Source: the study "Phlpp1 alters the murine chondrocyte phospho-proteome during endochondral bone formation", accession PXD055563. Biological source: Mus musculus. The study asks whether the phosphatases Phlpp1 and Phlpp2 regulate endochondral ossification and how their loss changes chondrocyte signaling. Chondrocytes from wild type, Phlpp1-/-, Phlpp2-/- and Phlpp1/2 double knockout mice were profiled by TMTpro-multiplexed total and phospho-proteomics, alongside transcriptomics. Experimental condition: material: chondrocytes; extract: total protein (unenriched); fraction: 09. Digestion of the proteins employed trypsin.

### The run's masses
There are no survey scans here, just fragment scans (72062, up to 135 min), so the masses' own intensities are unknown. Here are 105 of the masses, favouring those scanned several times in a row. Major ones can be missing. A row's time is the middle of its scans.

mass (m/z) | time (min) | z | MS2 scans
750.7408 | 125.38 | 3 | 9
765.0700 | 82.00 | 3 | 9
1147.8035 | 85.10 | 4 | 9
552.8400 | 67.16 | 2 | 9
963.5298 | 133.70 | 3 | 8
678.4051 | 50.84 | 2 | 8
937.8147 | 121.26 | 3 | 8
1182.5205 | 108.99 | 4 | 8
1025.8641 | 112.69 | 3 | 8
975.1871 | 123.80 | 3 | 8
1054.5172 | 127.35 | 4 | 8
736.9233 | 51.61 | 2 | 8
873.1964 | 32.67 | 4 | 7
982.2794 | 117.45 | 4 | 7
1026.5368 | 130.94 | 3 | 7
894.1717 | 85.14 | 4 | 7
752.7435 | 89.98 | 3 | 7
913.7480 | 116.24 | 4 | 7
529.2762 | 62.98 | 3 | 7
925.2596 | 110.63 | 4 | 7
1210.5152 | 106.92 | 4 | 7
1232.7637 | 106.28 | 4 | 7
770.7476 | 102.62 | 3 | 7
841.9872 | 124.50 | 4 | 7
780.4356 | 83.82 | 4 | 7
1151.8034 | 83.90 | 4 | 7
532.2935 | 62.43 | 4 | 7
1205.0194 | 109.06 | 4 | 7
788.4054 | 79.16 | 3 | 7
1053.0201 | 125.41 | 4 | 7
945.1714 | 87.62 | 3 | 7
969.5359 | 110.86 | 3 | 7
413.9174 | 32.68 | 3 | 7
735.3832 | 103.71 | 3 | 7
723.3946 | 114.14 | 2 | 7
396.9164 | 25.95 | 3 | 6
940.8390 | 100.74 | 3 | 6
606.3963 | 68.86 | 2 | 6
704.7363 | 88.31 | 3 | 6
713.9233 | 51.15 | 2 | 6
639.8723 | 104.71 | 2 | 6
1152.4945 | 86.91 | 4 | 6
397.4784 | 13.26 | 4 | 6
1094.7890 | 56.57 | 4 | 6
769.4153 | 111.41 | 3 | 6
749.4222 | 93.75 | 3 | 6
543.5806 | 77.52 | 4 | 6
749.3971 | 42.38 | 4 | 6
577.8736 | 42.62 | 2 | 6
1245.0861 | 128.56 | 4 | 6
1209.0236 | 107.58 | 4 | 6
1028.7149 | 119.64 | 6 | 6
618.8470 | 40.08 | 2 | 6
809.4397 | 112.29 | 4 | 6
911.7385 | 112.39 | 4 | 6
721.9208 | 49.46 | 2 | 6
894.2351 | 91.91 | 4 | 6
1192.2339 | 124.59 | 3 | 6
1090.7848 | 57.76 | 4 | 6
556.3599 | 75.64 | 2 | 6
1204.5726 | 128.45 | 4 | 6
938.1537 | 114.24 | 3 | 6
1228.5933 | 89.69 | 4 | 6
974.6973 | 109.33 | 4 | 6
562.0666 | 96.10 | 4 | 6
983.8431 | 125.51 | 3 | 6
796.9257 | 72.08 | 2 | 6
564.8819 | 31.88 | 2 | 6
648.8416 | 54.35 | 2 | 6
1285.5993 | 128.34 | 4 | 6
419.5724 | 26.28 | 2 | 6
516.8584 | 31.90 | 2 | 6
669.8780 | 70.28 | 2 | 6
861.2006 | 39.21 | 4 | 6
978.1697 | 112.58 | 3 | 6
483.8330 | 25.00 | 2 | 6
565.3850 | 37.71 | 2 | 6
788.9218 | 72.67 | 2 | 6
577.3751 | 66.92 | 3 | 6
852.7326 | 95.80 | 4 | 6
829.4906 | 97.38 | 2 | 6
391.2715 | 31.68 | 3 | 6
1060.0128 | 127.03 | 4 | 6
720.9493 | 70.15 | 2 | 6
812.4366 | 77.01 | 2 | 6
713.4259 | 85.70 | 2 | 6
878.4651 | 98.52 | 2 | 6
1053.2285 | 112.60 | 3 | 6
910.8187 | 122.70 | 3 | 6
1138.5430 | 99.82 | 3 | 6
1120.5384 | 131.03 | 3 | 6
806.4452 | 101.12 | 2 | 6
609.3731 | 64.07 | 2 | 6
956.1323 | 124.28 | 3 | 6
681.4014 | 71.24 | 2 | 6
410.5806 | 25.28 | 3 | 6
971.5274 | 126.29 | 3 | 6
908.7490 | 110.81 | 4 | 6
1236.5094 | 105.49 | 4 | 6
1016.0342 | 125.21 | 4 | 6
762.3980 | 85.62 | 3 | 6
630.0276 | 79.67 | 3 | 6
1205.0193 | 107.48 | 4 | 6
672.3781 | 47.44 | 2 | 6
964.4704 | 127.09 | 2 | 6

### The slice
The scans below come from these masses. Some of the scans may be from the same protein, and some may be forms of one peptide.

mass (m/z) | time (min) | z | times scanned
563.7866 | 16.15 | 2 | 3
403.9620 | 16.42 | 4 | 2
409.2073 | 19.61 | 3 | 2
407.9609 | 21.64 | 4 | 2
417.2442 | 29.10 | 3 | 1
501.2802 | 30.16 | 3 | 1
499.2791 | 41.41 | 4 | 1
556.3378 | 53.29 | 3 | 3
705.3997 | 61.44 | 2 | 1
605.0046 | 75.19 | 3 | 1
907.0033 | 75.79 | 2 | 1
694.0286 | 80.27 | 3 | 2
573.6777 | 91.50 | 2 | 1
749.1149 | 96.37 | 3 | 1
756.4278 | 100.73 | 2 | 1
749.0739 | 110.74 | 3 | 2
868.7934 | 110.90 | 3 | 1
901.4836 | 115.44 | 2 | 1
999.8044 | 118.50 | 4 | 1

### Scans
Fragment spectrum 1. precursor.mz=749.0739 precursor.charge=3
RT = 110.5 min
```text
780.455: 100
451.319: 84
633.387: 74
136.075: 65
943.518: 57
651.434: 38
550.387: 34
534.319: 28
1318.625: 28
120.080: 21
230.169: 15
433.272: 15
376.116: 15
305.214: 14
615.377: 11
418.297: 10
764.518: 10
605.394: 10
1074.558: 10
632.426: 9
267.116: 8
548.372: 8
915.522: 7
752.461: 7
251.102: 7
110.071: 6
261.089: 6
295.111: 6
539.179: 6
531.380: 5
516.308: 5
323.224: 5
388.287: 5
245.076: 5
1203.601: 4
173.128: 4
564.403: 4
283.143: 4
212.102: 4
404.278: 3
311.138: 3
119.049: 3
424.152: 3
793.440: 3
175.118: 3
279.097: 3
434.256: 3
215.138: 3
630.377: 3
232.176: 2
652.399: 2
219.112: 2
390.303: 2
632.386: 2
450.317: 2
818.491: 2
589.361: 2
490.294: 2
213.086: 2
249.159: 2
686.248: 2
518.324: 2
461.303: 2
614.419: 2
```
Fragment ions:
ion	m/z
y1	451.319
y2	550.387
y3	651.434
y4	764.518
b1	433.272
b2	534.319
b3	633.387
b4	780.455
b5	943.518
b6	1074.558
b7	1203.601
b8	1318.625
b2-18	516.308
b3-18	615.377
a3	605.394
a4	752.461
a5	915.522
internal-LT	215.138
internal-ED	245.076
internal-DY-28	251.102
internal-ME	261.089
internal-YM-28	267.116
internal-DY	279.097
internal-FY-28	283.143
internal-YM	295.111
internal-FY	311.138
internal-MED	376.116
internal-YME	424.152
internal-YMED	539.179
immonium F	120.080
immonium Y	136.075
intact tag	305.214
Top candidate: (tmtpro)-QTVFYMEDYLTVK(tmtpro)
Probability: 0.99

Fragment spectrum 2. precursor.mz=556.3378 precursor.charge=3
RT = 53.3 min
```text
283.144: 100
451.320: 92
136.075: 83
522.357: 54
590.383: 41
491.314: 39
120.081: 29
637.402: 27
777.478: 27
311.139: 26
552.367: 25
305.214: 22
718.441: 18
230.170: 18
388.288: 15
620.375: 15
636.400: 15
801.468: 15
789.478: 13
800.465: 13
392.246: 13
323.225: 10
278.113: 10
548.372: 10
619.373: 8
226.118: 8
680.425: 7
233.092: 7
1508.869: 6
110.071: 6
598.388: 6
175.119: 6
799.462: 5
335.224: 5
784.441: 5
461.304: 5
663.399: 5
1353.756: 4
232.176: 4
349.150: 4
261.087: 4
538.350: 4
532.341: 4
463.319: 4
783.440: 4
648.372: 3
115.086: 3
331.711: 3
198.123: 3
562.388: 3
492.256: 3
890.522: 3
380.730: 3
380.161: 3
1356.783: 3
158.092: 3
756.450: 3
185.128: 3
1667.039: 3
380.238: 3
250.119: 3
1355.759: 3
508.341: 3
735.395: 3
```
Fragment ions:
ion	m/z
y1	451.320
y2	552.367
y3	680.425
y4	777.478
b1	392.246
b2	491.314
b3	590.383
b4	718.441
b5	789.478
b6	890.522
y3-17	663.399
y3-18^2	331.711
y4-18^2	380.238
y4-17^2	380.730
a2	463.319
a3	562.388
intact tag	305.214
Top candidate: (tmtpro)-SVVQATPQTK(tmtpro)
Probability: 0.99

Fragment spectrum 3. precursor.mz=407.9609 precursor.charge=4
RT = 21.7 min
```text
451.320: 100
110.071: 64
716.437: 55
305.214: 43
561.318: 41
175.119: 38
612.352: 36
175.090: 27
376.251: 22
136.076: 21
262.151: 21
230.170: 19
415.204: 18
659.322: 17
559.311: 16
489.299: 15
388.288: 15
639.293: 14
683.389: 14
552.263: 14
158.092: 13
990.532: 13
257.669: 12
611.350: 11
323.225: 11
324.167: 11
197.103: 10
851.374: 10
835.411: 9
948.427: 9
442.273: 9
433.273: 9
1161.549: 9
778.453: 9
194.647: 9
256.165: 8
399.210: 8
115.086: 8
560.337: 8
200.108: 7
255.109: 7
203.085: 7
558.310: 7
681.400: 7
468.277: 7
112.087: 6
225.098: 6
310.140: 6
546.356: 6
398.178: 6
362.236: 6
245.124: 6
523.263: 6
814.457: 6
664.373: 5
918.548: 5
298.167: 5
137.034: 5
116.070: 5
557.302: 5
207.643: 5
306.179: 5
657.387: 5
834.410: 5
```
Fragment ions:
ion	m/z
y1	175.119
y2	262.151
y3	415.204
y4	552.263
y5	639.293
y7	851.374
y8	948.427
y10	1161.549
b1	468.277
b3	681.400
b4	778.453
b6	990.532
y1-17	158.092
y2-17	245.124
y3-17	398.178
b3-17	664.373
internal-PPD	310.140
immonium H	110.071
immonium R-17	112.087
immonium Y	136.076
intact tag	305.214
Top candidate: (tmtpro)-YGRPPDSHH(ox)SR
Probability: 0.65
Other possibilities: (tmtpro)-YGRPPDSH(ox)HSR (0.05)
Localization is not certain.

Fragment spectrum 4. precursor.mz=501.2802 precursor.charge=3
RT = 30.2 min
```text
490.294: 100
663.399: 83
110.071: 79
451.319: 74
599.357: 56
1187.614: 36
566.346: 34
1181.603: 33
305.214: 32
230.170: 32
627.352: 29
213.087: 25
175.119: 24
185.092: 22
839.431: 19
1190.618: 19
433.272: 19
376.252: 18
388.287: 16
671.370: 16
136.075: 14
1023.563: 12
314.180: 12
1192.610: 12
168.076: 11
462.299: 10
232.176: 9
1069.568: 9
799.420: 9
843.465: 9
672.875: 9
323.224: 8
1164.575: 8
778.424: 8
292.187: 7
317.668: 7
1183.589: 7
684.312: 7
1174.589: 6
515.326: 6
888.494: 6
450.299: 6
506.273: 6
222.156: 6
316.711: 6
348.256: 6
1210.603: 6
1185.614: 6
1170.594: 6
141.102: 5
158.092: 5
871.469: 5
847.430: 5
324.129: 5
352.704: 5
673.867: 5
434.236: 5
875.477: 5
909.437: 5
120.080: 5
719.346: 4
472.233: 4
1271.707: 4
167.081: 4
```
Fragment ions:
ion	m/z
y1	451.319
y2	566.346
y3	663.399
y4	778.424
y5	875.477
b1	376.252
b2	433.272
b3	490.294
b4	627.352
b4^2	314.180
b6	839.431
a1	348.256
a3	462.299
a4	599.357
internal-PD-28	185.092
internal-PD	213.087
immonium H	110.071
intact tag	305.214
Top candidate: (tmtpro)-AGGHPDPDK(tmtpro)
Probability: 0.99

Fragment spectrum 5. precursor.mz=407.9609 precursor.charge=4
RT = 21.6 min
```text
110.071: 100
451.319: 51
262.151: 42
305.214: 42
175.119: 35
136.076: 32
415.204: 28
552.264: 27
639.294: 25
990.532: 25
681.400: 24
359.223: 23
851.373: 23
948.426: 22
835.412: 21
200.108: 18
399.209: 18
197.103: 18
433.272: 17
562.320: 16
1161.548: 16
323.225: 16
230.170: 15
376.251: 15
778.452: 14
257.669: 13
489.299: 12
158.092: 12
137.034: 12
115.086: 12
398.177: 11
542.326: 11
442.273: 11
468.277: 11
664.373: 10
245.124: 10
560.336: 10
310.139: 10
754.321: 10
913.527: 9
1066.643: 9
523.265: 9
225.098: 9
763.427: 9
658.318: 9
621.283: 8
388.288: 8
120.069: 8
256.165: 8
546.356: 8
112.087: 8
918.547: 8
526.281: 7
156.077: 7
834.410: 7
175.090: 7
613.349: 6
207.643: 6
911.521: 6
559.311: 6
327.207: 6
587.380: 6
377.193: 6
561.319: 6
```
Fragment ions:
ion	m/z
y1	175.119
y2	262.151
y3	415.204
y4	552.264
y5	639.294
y6	754.321
y7	851.373
y8	948.426
y10	1161.548
b1	468.277
b3	681.400
b4	778.452
b6	990.532
y1-17	158.092
y2-17	245.124
y3-17	398.177
y5-18	621.283
b3-17	664.373
internal-SH-28	197.103
internal-SH	225.098
internal-PPD	310.139
immonium H	110.071
immonium R-17	112.087
immonium Y	136.076
intact tag	305.214
Top candidate: (tmtpro)-YGRPPDSHH(ox)SR
Probability: 0.50
Other possibilities: (tmtpro)-YGRPPDSH(ox)HSR (0.25)
Localization is not certain.

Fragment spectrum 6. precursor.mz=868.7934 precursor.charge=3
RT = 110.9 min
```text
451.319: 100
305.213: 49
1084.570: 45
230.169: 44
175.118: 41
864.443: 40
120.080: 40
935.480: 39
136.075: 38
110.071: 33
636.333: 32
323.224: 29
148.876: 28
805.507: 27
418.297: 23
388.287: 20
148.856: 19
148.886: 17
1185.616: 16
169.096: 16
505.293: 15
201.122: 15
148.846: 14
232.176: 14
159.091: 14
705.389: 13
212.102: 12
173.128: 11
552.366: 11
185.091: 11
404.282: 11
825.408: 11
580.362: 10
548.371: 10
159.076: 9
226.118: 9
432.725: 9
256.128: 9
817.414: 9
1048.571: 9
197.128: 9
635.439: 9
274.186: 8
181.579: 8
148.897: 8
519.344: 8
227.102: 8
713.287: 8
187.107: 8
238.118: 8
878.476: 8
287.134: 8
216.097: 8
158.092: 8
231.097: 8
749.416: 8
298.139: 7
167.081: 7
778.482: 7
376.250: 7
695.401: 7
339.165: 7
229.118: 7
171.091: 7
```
Fragment ions:
ion	m/z
y1	175.118
y2	274.186
y7	817.414
y10	1084.570
y11	1185.616
b1	376.250
b2	505.293
b3	636.333
b4	749.416
b5	864.443
b6	935.480
b7	1048.571
y1-17	158.092
intact tag	305.213
Top candidate: (tmtpro)-AEMIDALANSVTPAVSVNNEVR
Probability: 0.99

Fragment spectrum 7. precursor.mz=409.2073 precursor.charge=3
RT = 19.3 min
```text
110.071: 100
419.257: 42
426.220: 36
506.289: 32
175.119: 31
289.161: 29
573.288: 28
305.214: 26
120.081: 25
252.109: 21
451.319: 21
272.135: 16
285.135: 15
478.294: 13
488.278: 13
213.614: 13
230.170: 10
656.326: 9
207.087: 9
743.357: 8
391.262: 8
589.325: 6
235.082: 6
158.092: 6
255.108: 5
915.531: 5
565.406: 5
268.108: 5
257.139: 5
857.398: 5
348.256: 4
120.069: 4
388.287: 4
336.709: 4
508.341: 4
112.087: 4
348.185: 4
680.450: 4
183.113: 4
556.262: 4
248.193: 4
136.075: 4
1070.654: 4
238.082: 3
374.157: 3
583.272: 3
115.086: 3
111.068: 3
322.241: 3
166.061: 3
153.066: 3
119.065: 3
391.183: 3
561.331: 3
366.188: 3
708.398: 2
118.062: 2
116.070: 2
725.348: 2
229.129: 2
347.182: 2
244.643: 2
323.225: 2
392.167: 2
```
Fragment ions:
ion	m/z
y1	175.119
y2	289.161
y3	426.220
y3^2	213.614
y4	573.288
b1	419.257
b2	506.289
y1-17	158.092
y2-17	272.135
y4-17	556.262
y5-64	656.326
y6-64	743.357
b2-18	488.278
b3-64	589.325
a1	391.262
a2	478.294
internal-HN	252.109
internal-FH-28	257.139
internal-FH	285.135
immonium H	110.071
immonium R-17	112.087
immonium F	120.081
intact tag	305.214
Top candidate: (tmtpro)-NSM(ox)FHNR
Probability: 0.99

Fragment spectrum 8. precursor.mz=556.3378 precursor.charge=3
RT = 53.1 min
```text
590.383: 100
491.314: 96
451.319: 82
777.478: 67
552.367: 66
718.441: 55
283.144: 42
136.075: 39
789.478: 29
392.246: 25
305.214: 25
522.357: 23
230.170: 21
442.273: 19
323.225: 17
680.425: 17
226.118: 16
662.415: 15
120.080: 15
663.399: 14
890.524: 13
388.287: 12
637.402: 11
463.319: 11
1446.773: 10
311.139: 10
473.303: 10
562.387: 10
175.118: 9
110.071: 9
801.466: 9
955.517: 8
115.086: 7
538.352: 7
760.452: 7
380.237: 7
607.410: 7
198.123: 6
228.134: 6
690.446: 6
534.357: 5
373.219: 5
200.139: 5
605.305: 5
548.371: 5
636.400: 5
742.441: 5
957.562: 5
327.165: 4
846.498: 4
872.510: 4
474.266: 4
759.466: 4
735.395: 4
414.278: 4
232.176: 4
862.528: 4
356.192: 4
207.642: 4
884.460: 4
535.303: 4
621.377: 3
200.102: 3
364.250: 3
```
Same precursor as scan 2 and at about the same time. Shared peaks include scan 2's b3, b4, b5, b6, y1, y2, y3 and y4.
Fragment ions:
ion	m/z
y1	451.319
y2	552.367
y3	680.425
y4	777.478
b1	392.246
b2	491.314
b3	590.383
b4	718.441
b5	789.478
b6	890.524
y2-18	534.357
y3-18	662.415
y3-17	663.399
y4-18	759.466
y4-17	760.452
y4-18^2	380.237
b2-18	473.303
b6-18	872.510
a1	364.250
a2	463.319
a3	562.387
a4	690.446
a6	862.528
internal-PQ-28	198.123
internal-QA	200.102
internal-VQ-28	200.139
internal-PQ	226.118
internal-VQ	228.134
internal-TPQ	327.165
intact tag	305.214
Top candidate: (tmtpro)-SVVQATPQTK(tmtpro)
Probability: 0.99

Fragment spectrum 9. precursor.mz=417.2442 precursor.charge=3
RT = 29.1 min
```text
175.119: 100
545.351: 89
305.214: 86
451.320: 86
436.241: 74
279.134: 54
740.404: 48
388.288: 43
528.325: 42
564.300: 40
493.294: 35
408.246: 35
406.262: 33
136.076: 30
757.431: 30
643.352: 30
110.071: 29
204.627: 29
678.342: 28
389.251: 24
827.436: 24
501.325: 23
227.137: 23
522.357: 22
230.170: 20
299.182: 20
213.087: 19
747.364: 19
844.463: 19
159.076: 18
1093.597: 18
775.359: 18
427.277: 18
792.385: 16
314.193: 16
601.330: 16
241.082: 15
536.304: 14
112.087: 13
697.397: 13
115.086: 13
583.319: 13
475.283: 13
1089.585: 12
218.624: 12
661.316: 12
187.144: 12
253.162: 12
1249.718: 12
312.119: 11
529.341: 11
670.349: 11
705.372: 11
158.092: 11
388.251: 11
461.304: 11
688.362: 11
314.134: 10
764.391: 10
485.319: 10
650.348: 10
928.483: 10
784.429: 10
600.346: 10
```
Fragment ions:
ion	m/z
y1	175.119
y4	545.351
y6	757.431
y7	844.463
b1	406.262
b2	493.294
b4	705.372
y1-17	158.092
y2-17	314.193
y3-17	427.277
y4-17	528.325
y5-17	643.352
y6-17	740.404
y7-17	827.436
b2-18	475.283
prec	1249.718
internal-PDT	314.134
internal-PDTLR	583.319
immonium R-17	112.087
intact tag	305.214
Top candidate: (tmtpro)-TSPDTLRR
Probability: 0.98

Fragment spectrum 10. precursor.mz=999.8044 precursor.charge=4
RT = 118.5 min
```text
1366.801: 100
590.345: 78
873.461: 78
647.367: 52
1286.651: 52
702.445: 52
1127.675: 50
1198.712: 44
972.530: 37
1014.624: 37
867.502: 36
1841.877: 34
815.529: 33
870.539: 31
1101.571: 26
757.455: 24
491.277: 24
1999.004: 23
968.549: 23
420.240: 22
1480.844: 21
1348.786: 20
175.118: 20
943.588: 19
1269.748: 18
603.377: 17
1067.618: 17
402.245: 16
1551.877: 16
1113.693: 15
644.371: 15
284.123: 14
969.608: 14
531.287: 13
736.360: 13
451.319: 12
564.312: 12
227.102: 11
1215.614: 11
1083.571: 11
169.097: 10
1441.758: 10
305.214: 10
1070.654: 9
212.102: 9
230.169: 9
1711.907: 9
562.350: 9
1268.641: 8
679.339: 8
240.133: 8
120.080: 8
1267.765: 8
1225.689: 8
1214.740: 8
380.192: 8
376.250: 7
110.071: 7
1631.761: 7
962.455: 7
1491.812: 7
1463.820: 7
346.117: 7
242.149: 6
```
Fragment ions:
ion	m/z
y1	175.118
y8	867.502
y9	968.549
y10	1067.618
y12	1225.689
y14	1441.758
b1	376.250
b3	603.377
b4	702.445
b5	815.529
b6	943.588
b7	1014.624
b8	1113.693
b9	1214.740
b10-18	1267.765
intact tag	305.214
Top candidate: (tmtpro)-AQVVLQAVTAVQTANTPLSGTTVSESAVTPAQSPVLR
Probability: 0.90

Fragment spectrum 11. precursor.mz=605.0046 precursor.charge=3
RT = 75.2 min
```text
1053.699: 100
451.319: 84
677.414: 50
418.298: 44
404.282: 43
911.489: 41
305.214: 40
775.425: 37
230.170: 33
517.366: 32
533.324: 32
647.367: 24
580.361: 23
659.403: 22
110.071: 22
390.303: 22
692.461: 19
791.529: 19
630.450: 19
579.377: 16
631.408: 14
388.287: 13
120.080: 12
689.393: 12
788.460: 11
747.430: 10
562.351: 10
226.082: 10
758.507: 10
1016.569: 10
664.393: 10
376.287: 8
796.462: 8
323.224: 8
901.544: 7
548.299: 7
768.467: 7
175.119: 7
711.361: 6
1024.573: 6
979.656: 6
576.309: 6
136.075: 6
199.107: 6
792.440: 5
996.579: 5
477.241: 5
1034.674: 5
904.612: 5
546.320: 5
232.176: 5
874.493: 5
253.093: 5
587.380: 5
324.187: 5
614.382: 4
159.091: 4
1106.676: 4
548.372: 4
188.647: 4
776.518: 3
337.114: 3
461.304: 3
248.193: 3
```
Fragment ions:
ion	m/z
y1	451.319
y2	580.361
y3	677.414
y4	792.440
b1	404.282
b2	533.324
b3	647.367
b4	775.425
b5	874.493
y2-18	562.351
y3-18	659.403
a1	376.287
a4	747.430
immonium F	120.080
intact tag	305.214
Top candidate: (tmtpro)-VENQVFDPEK(tmtpro)
Probability: 0.99

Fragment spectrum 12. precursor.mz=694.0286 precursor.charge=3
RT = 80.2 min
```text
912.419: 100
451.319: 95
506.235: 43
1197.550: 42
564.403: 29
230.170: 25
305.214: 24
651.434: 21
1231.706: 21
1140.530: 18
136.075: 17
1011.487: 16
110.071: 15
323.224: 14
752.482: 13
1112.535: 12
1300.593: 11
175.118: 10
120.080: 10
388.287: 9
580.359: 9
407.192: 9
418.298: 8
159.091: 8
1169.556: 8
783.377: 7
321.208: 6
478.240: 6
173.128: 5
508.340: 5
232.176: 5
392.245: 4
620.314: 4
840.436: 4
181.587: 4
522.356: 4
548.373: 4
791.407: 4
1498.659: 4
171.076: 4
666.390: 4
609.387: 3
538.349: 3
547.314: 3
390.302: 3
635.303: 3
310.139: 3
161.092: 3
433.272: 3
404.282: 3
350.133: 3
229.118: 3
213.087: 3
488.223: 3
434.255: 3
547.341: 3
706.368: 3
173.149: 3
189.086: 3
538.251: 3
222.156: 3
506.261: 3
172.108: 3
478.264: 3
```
Fragment ions:
ion	m/z
y1	451.319
y2	564.403
y3	651.434
y4	752.482
b3	350.133
b4	506.235
b8	912.419
b9	1011.487
b10	1140.530
b11	1197.550
b4-18	488.223
b14-18	1498.659
a4	478.240
a10	1112.535
a11	1169.556
internal-TS-28	161.092
internal-TS-18	171.076
internal-TS	189.086
internal-PD	213.087
internal-VE	229.118
internal-PPD	310.139
internal-PPPD	407.192
internal-PPPDV	506.261
internal-PPDVE	538.251
internal-PPPDVE	635.303
immonium Y	136.075
intact tag	305.214
Top candidate: (ac)-SYGRPPPDVEGMTSLK(tmtpro)
Probability: 0.99

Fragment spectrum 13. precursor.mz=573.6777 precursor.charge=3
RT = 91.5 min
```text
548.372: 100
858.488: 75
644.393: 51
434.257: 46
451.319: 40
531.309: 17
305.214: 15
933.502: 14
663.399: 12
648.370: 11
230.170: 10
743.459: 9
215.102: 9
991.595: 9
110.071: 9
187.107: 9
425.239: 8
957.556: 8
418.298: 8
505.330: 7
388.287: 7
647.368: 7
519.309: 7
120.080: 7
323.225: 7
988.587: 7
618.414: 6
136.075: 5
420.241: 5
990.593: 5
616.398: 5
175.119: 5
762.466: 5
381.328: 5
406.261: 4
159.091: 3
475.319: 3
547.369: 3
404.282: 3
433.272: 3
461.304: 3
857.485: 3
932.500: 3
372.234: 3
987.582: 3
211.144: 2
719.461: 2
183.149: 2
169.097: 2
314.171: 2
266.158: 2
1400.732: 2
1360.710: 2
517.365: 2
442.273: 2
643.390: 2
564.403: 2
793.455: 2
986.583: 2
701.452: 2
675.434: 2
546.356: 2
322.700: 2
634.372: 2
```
Fragment ions:
ion	m/z
y1	451.319
y2	548.372
y3	663.399
y4	762.466
y9^2	643.390
b1	434.257
b2	531.309
b3	644.393
b4	743.459
b5	858.488
b6	957.556
a1	406.261
a3	616.398
internal-PL-28	183.149
internal-VD-28	187.107
internal-PL	211.144
internal-VD	215.102
internal-VDV	314.171
internal-PLVD	425.239
intact tag	305.214
Top candidate: (tmtpro)-EPLVDVVDPK(tmtpro)
Probability: 0.99

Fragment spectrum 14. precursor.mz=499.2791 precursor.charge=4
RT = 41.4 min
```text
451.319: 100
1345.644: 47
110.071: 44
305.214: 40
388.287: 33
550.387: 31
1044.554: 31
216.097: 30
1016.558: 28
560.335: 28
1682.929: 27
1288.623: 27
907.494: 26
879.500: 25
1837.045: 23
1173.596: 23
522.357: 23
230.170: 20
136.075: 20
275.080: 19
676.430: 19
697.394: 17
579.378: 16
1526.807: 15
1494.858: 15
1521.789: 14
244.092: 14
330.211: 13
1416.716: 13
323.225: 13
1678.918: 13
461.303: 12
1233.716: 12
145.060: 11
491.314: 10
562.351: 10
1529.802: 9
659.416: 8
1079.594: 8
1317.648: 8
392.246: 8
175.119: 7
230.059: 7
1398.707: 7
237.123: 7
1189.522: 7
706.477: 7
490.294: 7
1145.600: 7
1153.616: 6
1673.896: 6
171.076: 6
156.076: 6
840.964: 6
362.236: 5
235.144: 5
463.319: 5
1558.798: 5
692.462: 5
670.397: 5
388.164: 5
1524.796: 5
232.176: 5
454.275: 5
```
Fragment ions:
ion	m/z
y1	451.319
y2	550.387
y4	706.477
b5	907.494
b6	1044.554
b7	1173.596
b8	1288.623
b9	1345.644
a3	659.416
a5	879.500
a6	1016.558
a7	1145.600
a9	1317.648
immonium H	110.071
immonium Y	136.075
intact tag	305.214
Top candidate: (tmtpro)-REPGYHEN(deam)GVVK(tmtpro)
Probability: 0.98

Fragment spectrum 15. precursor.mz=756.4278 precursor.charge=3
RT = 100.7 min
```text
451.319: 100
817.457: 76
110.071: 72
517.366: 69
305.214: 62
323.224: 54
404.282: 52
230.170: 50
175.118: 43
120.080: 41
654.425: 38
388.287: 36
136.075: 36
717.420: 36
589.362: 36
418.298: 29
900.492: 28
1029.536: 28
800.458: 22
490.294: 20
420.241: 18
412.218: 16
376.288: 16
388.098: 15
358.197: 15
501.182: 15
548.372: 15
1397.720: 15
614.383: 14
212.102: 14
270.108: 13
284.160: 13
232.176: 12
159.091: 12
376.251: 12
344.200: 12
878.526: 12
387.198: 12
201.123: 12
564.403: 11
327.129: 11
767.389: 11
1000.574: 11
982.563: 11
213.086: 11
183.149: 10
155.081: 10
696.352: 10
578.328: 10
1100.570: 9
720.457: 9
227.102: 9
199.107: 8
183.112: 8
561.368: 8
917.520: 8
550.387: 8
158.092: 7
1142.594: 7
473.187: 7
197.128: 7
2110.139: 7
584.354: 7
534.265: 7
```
Fragment ions:
ion	m/z
y1	175.118
y3	387.198
y4	534.265
y7	817.457
y9	1029.536
y10	1100.570
b1	420.241
b4^2	584.354
y1-17	158.092
y12-18	1397.720
immonium F	120.080
immonium W	159.091
intact tag	305.214
Top candidate: (tmtpro)-DK(tmtpro)W(ox)LAPDGLIFPDR
Probability: 0.75

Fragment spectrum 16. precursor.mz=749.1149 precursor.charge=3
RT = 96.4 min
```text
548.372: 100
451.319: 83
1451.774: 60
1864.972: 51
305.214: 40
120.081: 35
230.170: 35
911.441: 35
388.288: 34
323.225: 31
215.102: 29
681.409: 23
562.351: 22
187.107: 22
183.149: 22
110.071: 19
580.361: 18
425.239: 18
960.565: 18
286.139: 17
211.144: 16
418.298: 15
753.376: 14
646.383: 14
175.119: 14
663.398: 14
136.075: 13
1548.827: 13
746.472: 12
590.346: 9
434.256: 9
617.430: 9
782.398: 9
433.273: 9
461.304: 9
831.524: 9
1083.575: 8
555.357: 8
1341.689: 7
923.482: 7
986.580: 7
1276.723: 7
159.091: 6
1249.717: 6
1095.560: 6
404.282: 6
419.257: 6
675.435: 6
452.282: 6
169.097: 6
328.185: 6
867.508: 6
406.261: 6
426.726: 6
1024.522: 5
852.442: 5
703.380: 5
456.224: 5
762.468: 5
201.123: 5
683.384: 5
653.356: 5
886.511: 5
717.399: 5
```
Relative to scan 13, this peptide measures about 526.31 Da heavier. The peaks in common include scan 13's y1, y2, y3 and y4. Shifted by that mass: scan 13's b1 to 960.565 (b6 here).
Fragment ions:
ion	m/z
y1	451.319
y2	548.372
y3	663.398
y4	762.468
b2	215.102
b3	286.139
b5	831.524
b6	960.565
a2	187.107
internal-LVD	328.185
internal-PLVD	425.239
internal-AIK(tmtpro)	617.430
internal-IK(tmtpro)E	675.435
internal-AIK(tmtpro)E	746.472
intact tag	305.214
Top candidate: DVAIK(tmtpro)EPLVDVVDPK(tmtpro)
Probability: 0.99

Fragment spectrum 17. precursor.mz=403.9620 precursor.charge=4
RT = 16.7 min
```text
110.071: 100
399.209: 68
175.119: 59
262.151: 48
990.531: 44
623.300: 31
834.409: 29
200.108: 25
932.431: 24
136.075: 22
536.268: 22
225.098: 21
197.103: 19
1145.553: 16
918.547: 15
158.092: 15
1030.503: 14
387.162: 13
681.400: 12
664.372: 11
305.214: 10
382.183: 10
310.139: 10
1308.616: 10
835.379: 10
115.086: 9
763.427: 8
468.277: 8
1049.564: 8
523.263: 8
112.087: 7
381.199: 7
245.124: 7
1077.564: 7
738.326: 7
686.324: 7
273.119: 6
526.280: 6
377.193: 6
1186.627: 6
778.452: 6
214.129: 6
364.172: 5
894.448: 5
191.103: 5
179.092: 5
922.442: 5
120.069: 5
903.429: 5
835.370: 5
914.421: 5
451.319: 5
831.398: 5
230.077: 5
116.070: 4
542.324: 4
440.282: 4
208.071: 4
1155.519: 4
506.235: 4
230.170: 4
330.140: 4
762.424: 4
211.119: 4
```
Fragment ions:
ion	m/z
y1	175.119
y2	262.151
y3	399.209
y3^2	200.108
y4	536.268
y5	623.300
y6	738.326
y7	835.379
y8	932.431
y10	1145.553
b1	468.277
b3	681.400
b4	778.452
b6	990.531
b7	1077.564
y1-17	158.092
y2-17	245.124
y3-18	381.199
y3-17	382.183
y3-18^2	191.103
y8-18	914.421
b3-17	664.372
a1	440.282
a7	1049.564
internal-SH-28	197.103
internal-GR	214.129
internal-SH	225.098
internal-PPD	310.139
immonium H	110.071
immonium R-17	112.087
immonium Y	136.075
intact tag	305.214
Top candidate: (tmtpro)-YGRPPDSHHSR
Probability: 0.99

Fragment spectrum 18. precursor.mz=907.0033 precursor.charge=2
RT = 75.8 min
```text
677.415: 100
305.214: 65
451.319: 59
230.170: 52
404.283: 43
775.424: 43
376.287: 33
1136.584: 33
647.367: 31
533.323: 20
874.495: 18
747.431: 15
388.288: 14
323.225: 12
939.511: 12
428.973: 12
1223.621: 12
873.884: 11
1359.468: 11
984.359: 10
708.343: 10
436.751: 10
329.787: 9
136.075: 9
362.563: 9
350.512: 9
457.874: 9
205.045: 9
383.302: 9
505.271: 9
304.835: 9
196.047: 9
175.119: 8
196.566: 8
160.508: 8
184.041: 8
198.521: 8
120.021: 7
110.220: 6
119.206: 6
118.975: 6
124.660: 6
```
The same neutral mass as scan 11, at another charge. Shared peaks include that scan's b1, b2, b3, b4, b5, y1 and y3.
Fragment ions:
ion	m/z
y1	451.319
y3	677.415
y5	939.511
b1	404.283
b2	533.323
b3	647.367
b4	775.424
b5	874.495
b7	1136.584
a1	376.287
a4	747.431
intact tag	305.214
Top candidate: (tmtpro)-VENQVFDPEK(tmtpro)
Probability: 0.99

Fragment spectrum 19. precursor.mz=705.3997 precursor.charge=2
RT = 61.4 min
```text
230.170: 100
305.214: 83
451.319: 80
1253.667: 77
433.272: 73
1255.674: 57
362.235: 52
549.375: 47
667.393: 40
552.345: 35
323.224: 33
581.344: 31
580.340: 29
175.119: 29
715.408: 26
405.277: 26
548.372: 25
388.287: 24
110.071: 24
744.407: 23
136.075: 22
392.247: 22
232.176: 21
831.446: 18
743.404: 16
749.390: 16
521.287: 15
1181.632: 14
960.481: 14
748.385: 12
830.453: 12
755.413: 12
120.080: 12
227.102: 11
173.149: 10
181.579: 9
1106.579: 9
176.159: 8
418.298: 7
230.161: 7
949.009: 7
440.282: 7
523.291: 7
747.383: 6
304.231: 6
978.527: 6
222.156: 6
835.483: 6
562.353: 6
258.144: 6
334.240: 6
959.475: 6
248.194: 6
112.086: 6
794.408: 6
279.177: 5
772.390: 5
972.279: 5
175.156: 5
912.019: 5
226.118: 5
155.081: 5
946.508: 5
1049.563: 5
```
Fragment ions:
ion	m/z
y1	451.319
y3	667.393
y4	830.453
b1	362.235
b2	433.272
b3	580.340
b4	743.404
b6	959.475
y2-18	562.353
a1	334.240
a2	405.277
a3	552.345
a4	715.408
immonium F	120.080
immonium Y	136.075
intact tag	305.214
Top candidate: (tmtpro)-GAFYSEK(tmtpro)
Probability: 0.90

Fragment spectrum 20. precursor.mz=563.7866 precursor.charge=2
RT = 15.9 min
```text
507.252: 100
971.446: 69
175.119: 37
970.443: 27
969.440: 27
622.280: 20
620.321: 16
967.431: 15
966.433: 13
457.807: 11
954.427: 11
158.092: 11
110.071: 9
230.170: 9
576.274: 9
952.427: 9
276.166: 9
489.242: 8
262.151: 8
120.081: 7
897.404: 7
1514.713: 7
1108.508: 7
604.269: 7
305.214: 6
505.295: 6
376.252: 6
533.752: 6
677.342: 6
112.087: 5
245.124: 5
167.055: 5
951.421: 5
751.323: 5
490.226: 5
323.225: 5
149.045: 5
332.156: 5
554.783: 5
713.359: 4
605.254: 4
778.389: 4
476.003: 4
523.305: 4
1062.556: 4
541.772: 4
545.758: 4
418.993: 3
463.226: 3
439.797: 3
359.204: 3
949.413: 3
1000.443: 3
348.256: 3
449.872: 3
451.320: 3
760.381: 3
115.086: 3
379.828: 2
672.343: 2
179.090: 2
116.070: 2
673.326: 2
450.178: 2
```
Fragment ions:
ion	m/z
y1	175.119
y2	262.151
y5	507.252
y6	622.280
y7	751.323
b1	376.252
b2	505.295
b3	620.321
b4	677.342
b5	778.389
y1-17	158.092
y2-17	245.124
y3-17	332.156
y5-18	489.242
y5-17	490.226
y6-18	604.269
y6-17	605.254
b5-18	760.381
a1	348.256
prec-18^2	554.783
immonium R-17	112.087
intact tag	305.214
Top candidate: (tmtpro)-AEN(deam)GTSSR
Probability: 0.99

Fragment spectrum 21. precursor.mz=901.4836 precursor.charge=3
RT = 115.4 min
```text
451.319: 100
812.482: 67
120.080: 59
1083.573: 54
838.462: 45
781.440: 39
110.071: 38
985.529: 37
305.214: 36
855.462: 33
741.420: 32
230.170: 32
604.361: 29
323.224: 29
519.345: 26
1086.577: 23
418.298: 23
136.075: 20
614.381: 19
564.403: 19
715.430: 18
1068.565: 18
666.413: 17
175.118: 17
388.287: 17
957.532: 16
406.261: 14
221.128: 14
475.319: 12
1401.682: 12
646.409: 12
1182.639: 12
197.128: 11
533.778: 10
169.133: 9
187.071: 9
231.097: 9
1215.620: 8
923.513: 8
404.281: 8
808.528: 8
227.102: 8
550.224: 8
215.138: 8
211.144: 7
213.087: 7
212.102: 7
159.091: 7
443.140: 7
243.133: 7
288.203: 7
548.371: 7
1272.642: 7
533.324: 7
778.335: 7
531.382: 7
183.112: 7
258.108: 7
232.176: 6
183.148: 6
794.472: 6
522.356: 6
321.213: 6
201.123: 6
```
Fragment ions:
ion	m/z
y1	451.319
y2	614.381
y3	715.430
y4	812.482
b1	406.261
b2	519.345
b3	666.413
b4	781.440
b5	838.462
b6	985.529
b7	1086.577
b8	1215.620
b9	1272.642
b10	1401.682
y4-18	794.472
y5-17	923.513
b7-18	1068.565
a6	957.532
internal-EG	187.071
internal-IT-18	197.128
internal-TE-18	213.087
internal-IT	215.138
internal-TE	231.097
internal-EI	243.133
immonium F	120.080
immonium Y	136.075
intact tag	305.214
Top candidate: (tmtpro)-TIFDGFTEGEITFQPTYK(tmtpro)
Probability: 0.90

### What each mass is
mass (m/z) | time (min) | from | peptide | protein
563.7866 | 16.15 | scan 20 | (tmtpro)-AEN(deam)GTSSR | Tram2
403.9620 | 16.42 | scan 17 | (tmtpro)-YGRPPDSHHSR | Srsf2
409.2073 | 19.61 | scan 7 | (tmtpro)-NSM(ox)FHNR | Prmt1
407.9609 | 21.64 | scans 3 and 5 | (tmtpro)-YGRPPDSHH(ox)SR (uncertain) | Srsf2, if the peptide is right
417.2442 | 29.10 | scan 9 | (tmtpro)-TSPDTLRR | Srsf2
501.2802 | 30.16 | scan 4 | (tmtpro)-AGGHPDPDK(tmtpro) | Tbce
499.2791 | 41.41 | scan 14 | (tmtpro)-REPGYHEN(deam)GVVK(tmtpro) | Tram2
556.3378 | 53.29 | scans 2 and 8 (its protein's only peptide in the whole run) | (tmtpro)-SVVQATPQTK(tmtpro) | Rfx1 (rests on one peptide)
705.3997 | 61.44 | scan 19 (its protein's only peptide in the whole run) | (tmtpro)-GAFYSEK(tmtpro) | Smpdl3b (rests on one peptide)
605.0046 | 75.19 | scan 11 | (tmtpro)-VENQVFDPEK(tmtpro) | Tram2
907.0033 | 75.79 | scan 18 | (tmtpro)-VENQVFDPEK(tmtpro) | Tram2
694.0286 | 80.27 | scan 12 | (ac)-SYGRPPPDVEGMTSLK(tmtpro) | Srsf2
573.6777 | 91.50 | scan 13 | (tmtpro)-EPLVDVVDPK(tmtpro) | Prmt1
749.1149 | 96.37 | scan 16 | DVAIK(tmtpro)EPLVDVVDPK(tmtpro) | Prmt1
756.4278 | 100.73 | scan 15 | (tmtpro)-DK(tmtpro)W(ox)LAPDGLIFPDR (uncertain) | Prmt1, if the peptide is right
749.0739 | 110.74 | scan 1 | (tmtpro)-QTVFYMEDYLTVK(tmtpro) | Prmt1
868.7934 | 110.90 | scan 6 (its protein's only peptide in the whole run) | (tmtpro)-AEMIDALANSVTPAVSVNNEVR | Taf2 (rests on one peptide)
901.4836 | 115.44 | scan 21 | (tmtpro)-TIFDGFTEGEITFQPTYK(tmtpro) | Inpp5b
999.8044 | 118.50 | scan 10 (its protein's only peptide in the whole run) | (tmtpro)-AQVVLQAVTAVQTANTPLSGTTVSESAVTPAQSPVLR | Ptbp2 (rests on one peptide)

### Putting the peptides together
- Scans 1, 7, 13 and 16: 4 peptides of Protein arginine N-methyltransferase 1 (Prmt1, Q9JIF0). These scans cover residues 78-84, 229-243 and 314-326 of its 371 residues. Scan 15 may belong here too.
- Scans 9, 12 and 17: 3 peptides of Serine/arginine-rich splicing factor 2 (Srsf2, Q62093). These scans cover residues 2-17, 25-32 and 92-102 of its 221 residues. Scans 3 and 5 may belong here too.
- Scans 11, 14, 18 and 20: 3 peptides of Translocating chain-associated membrane protein 2 (Tram2, Q924Z5). These scans cover residues 274-283 and 344-363 of its 370 residues.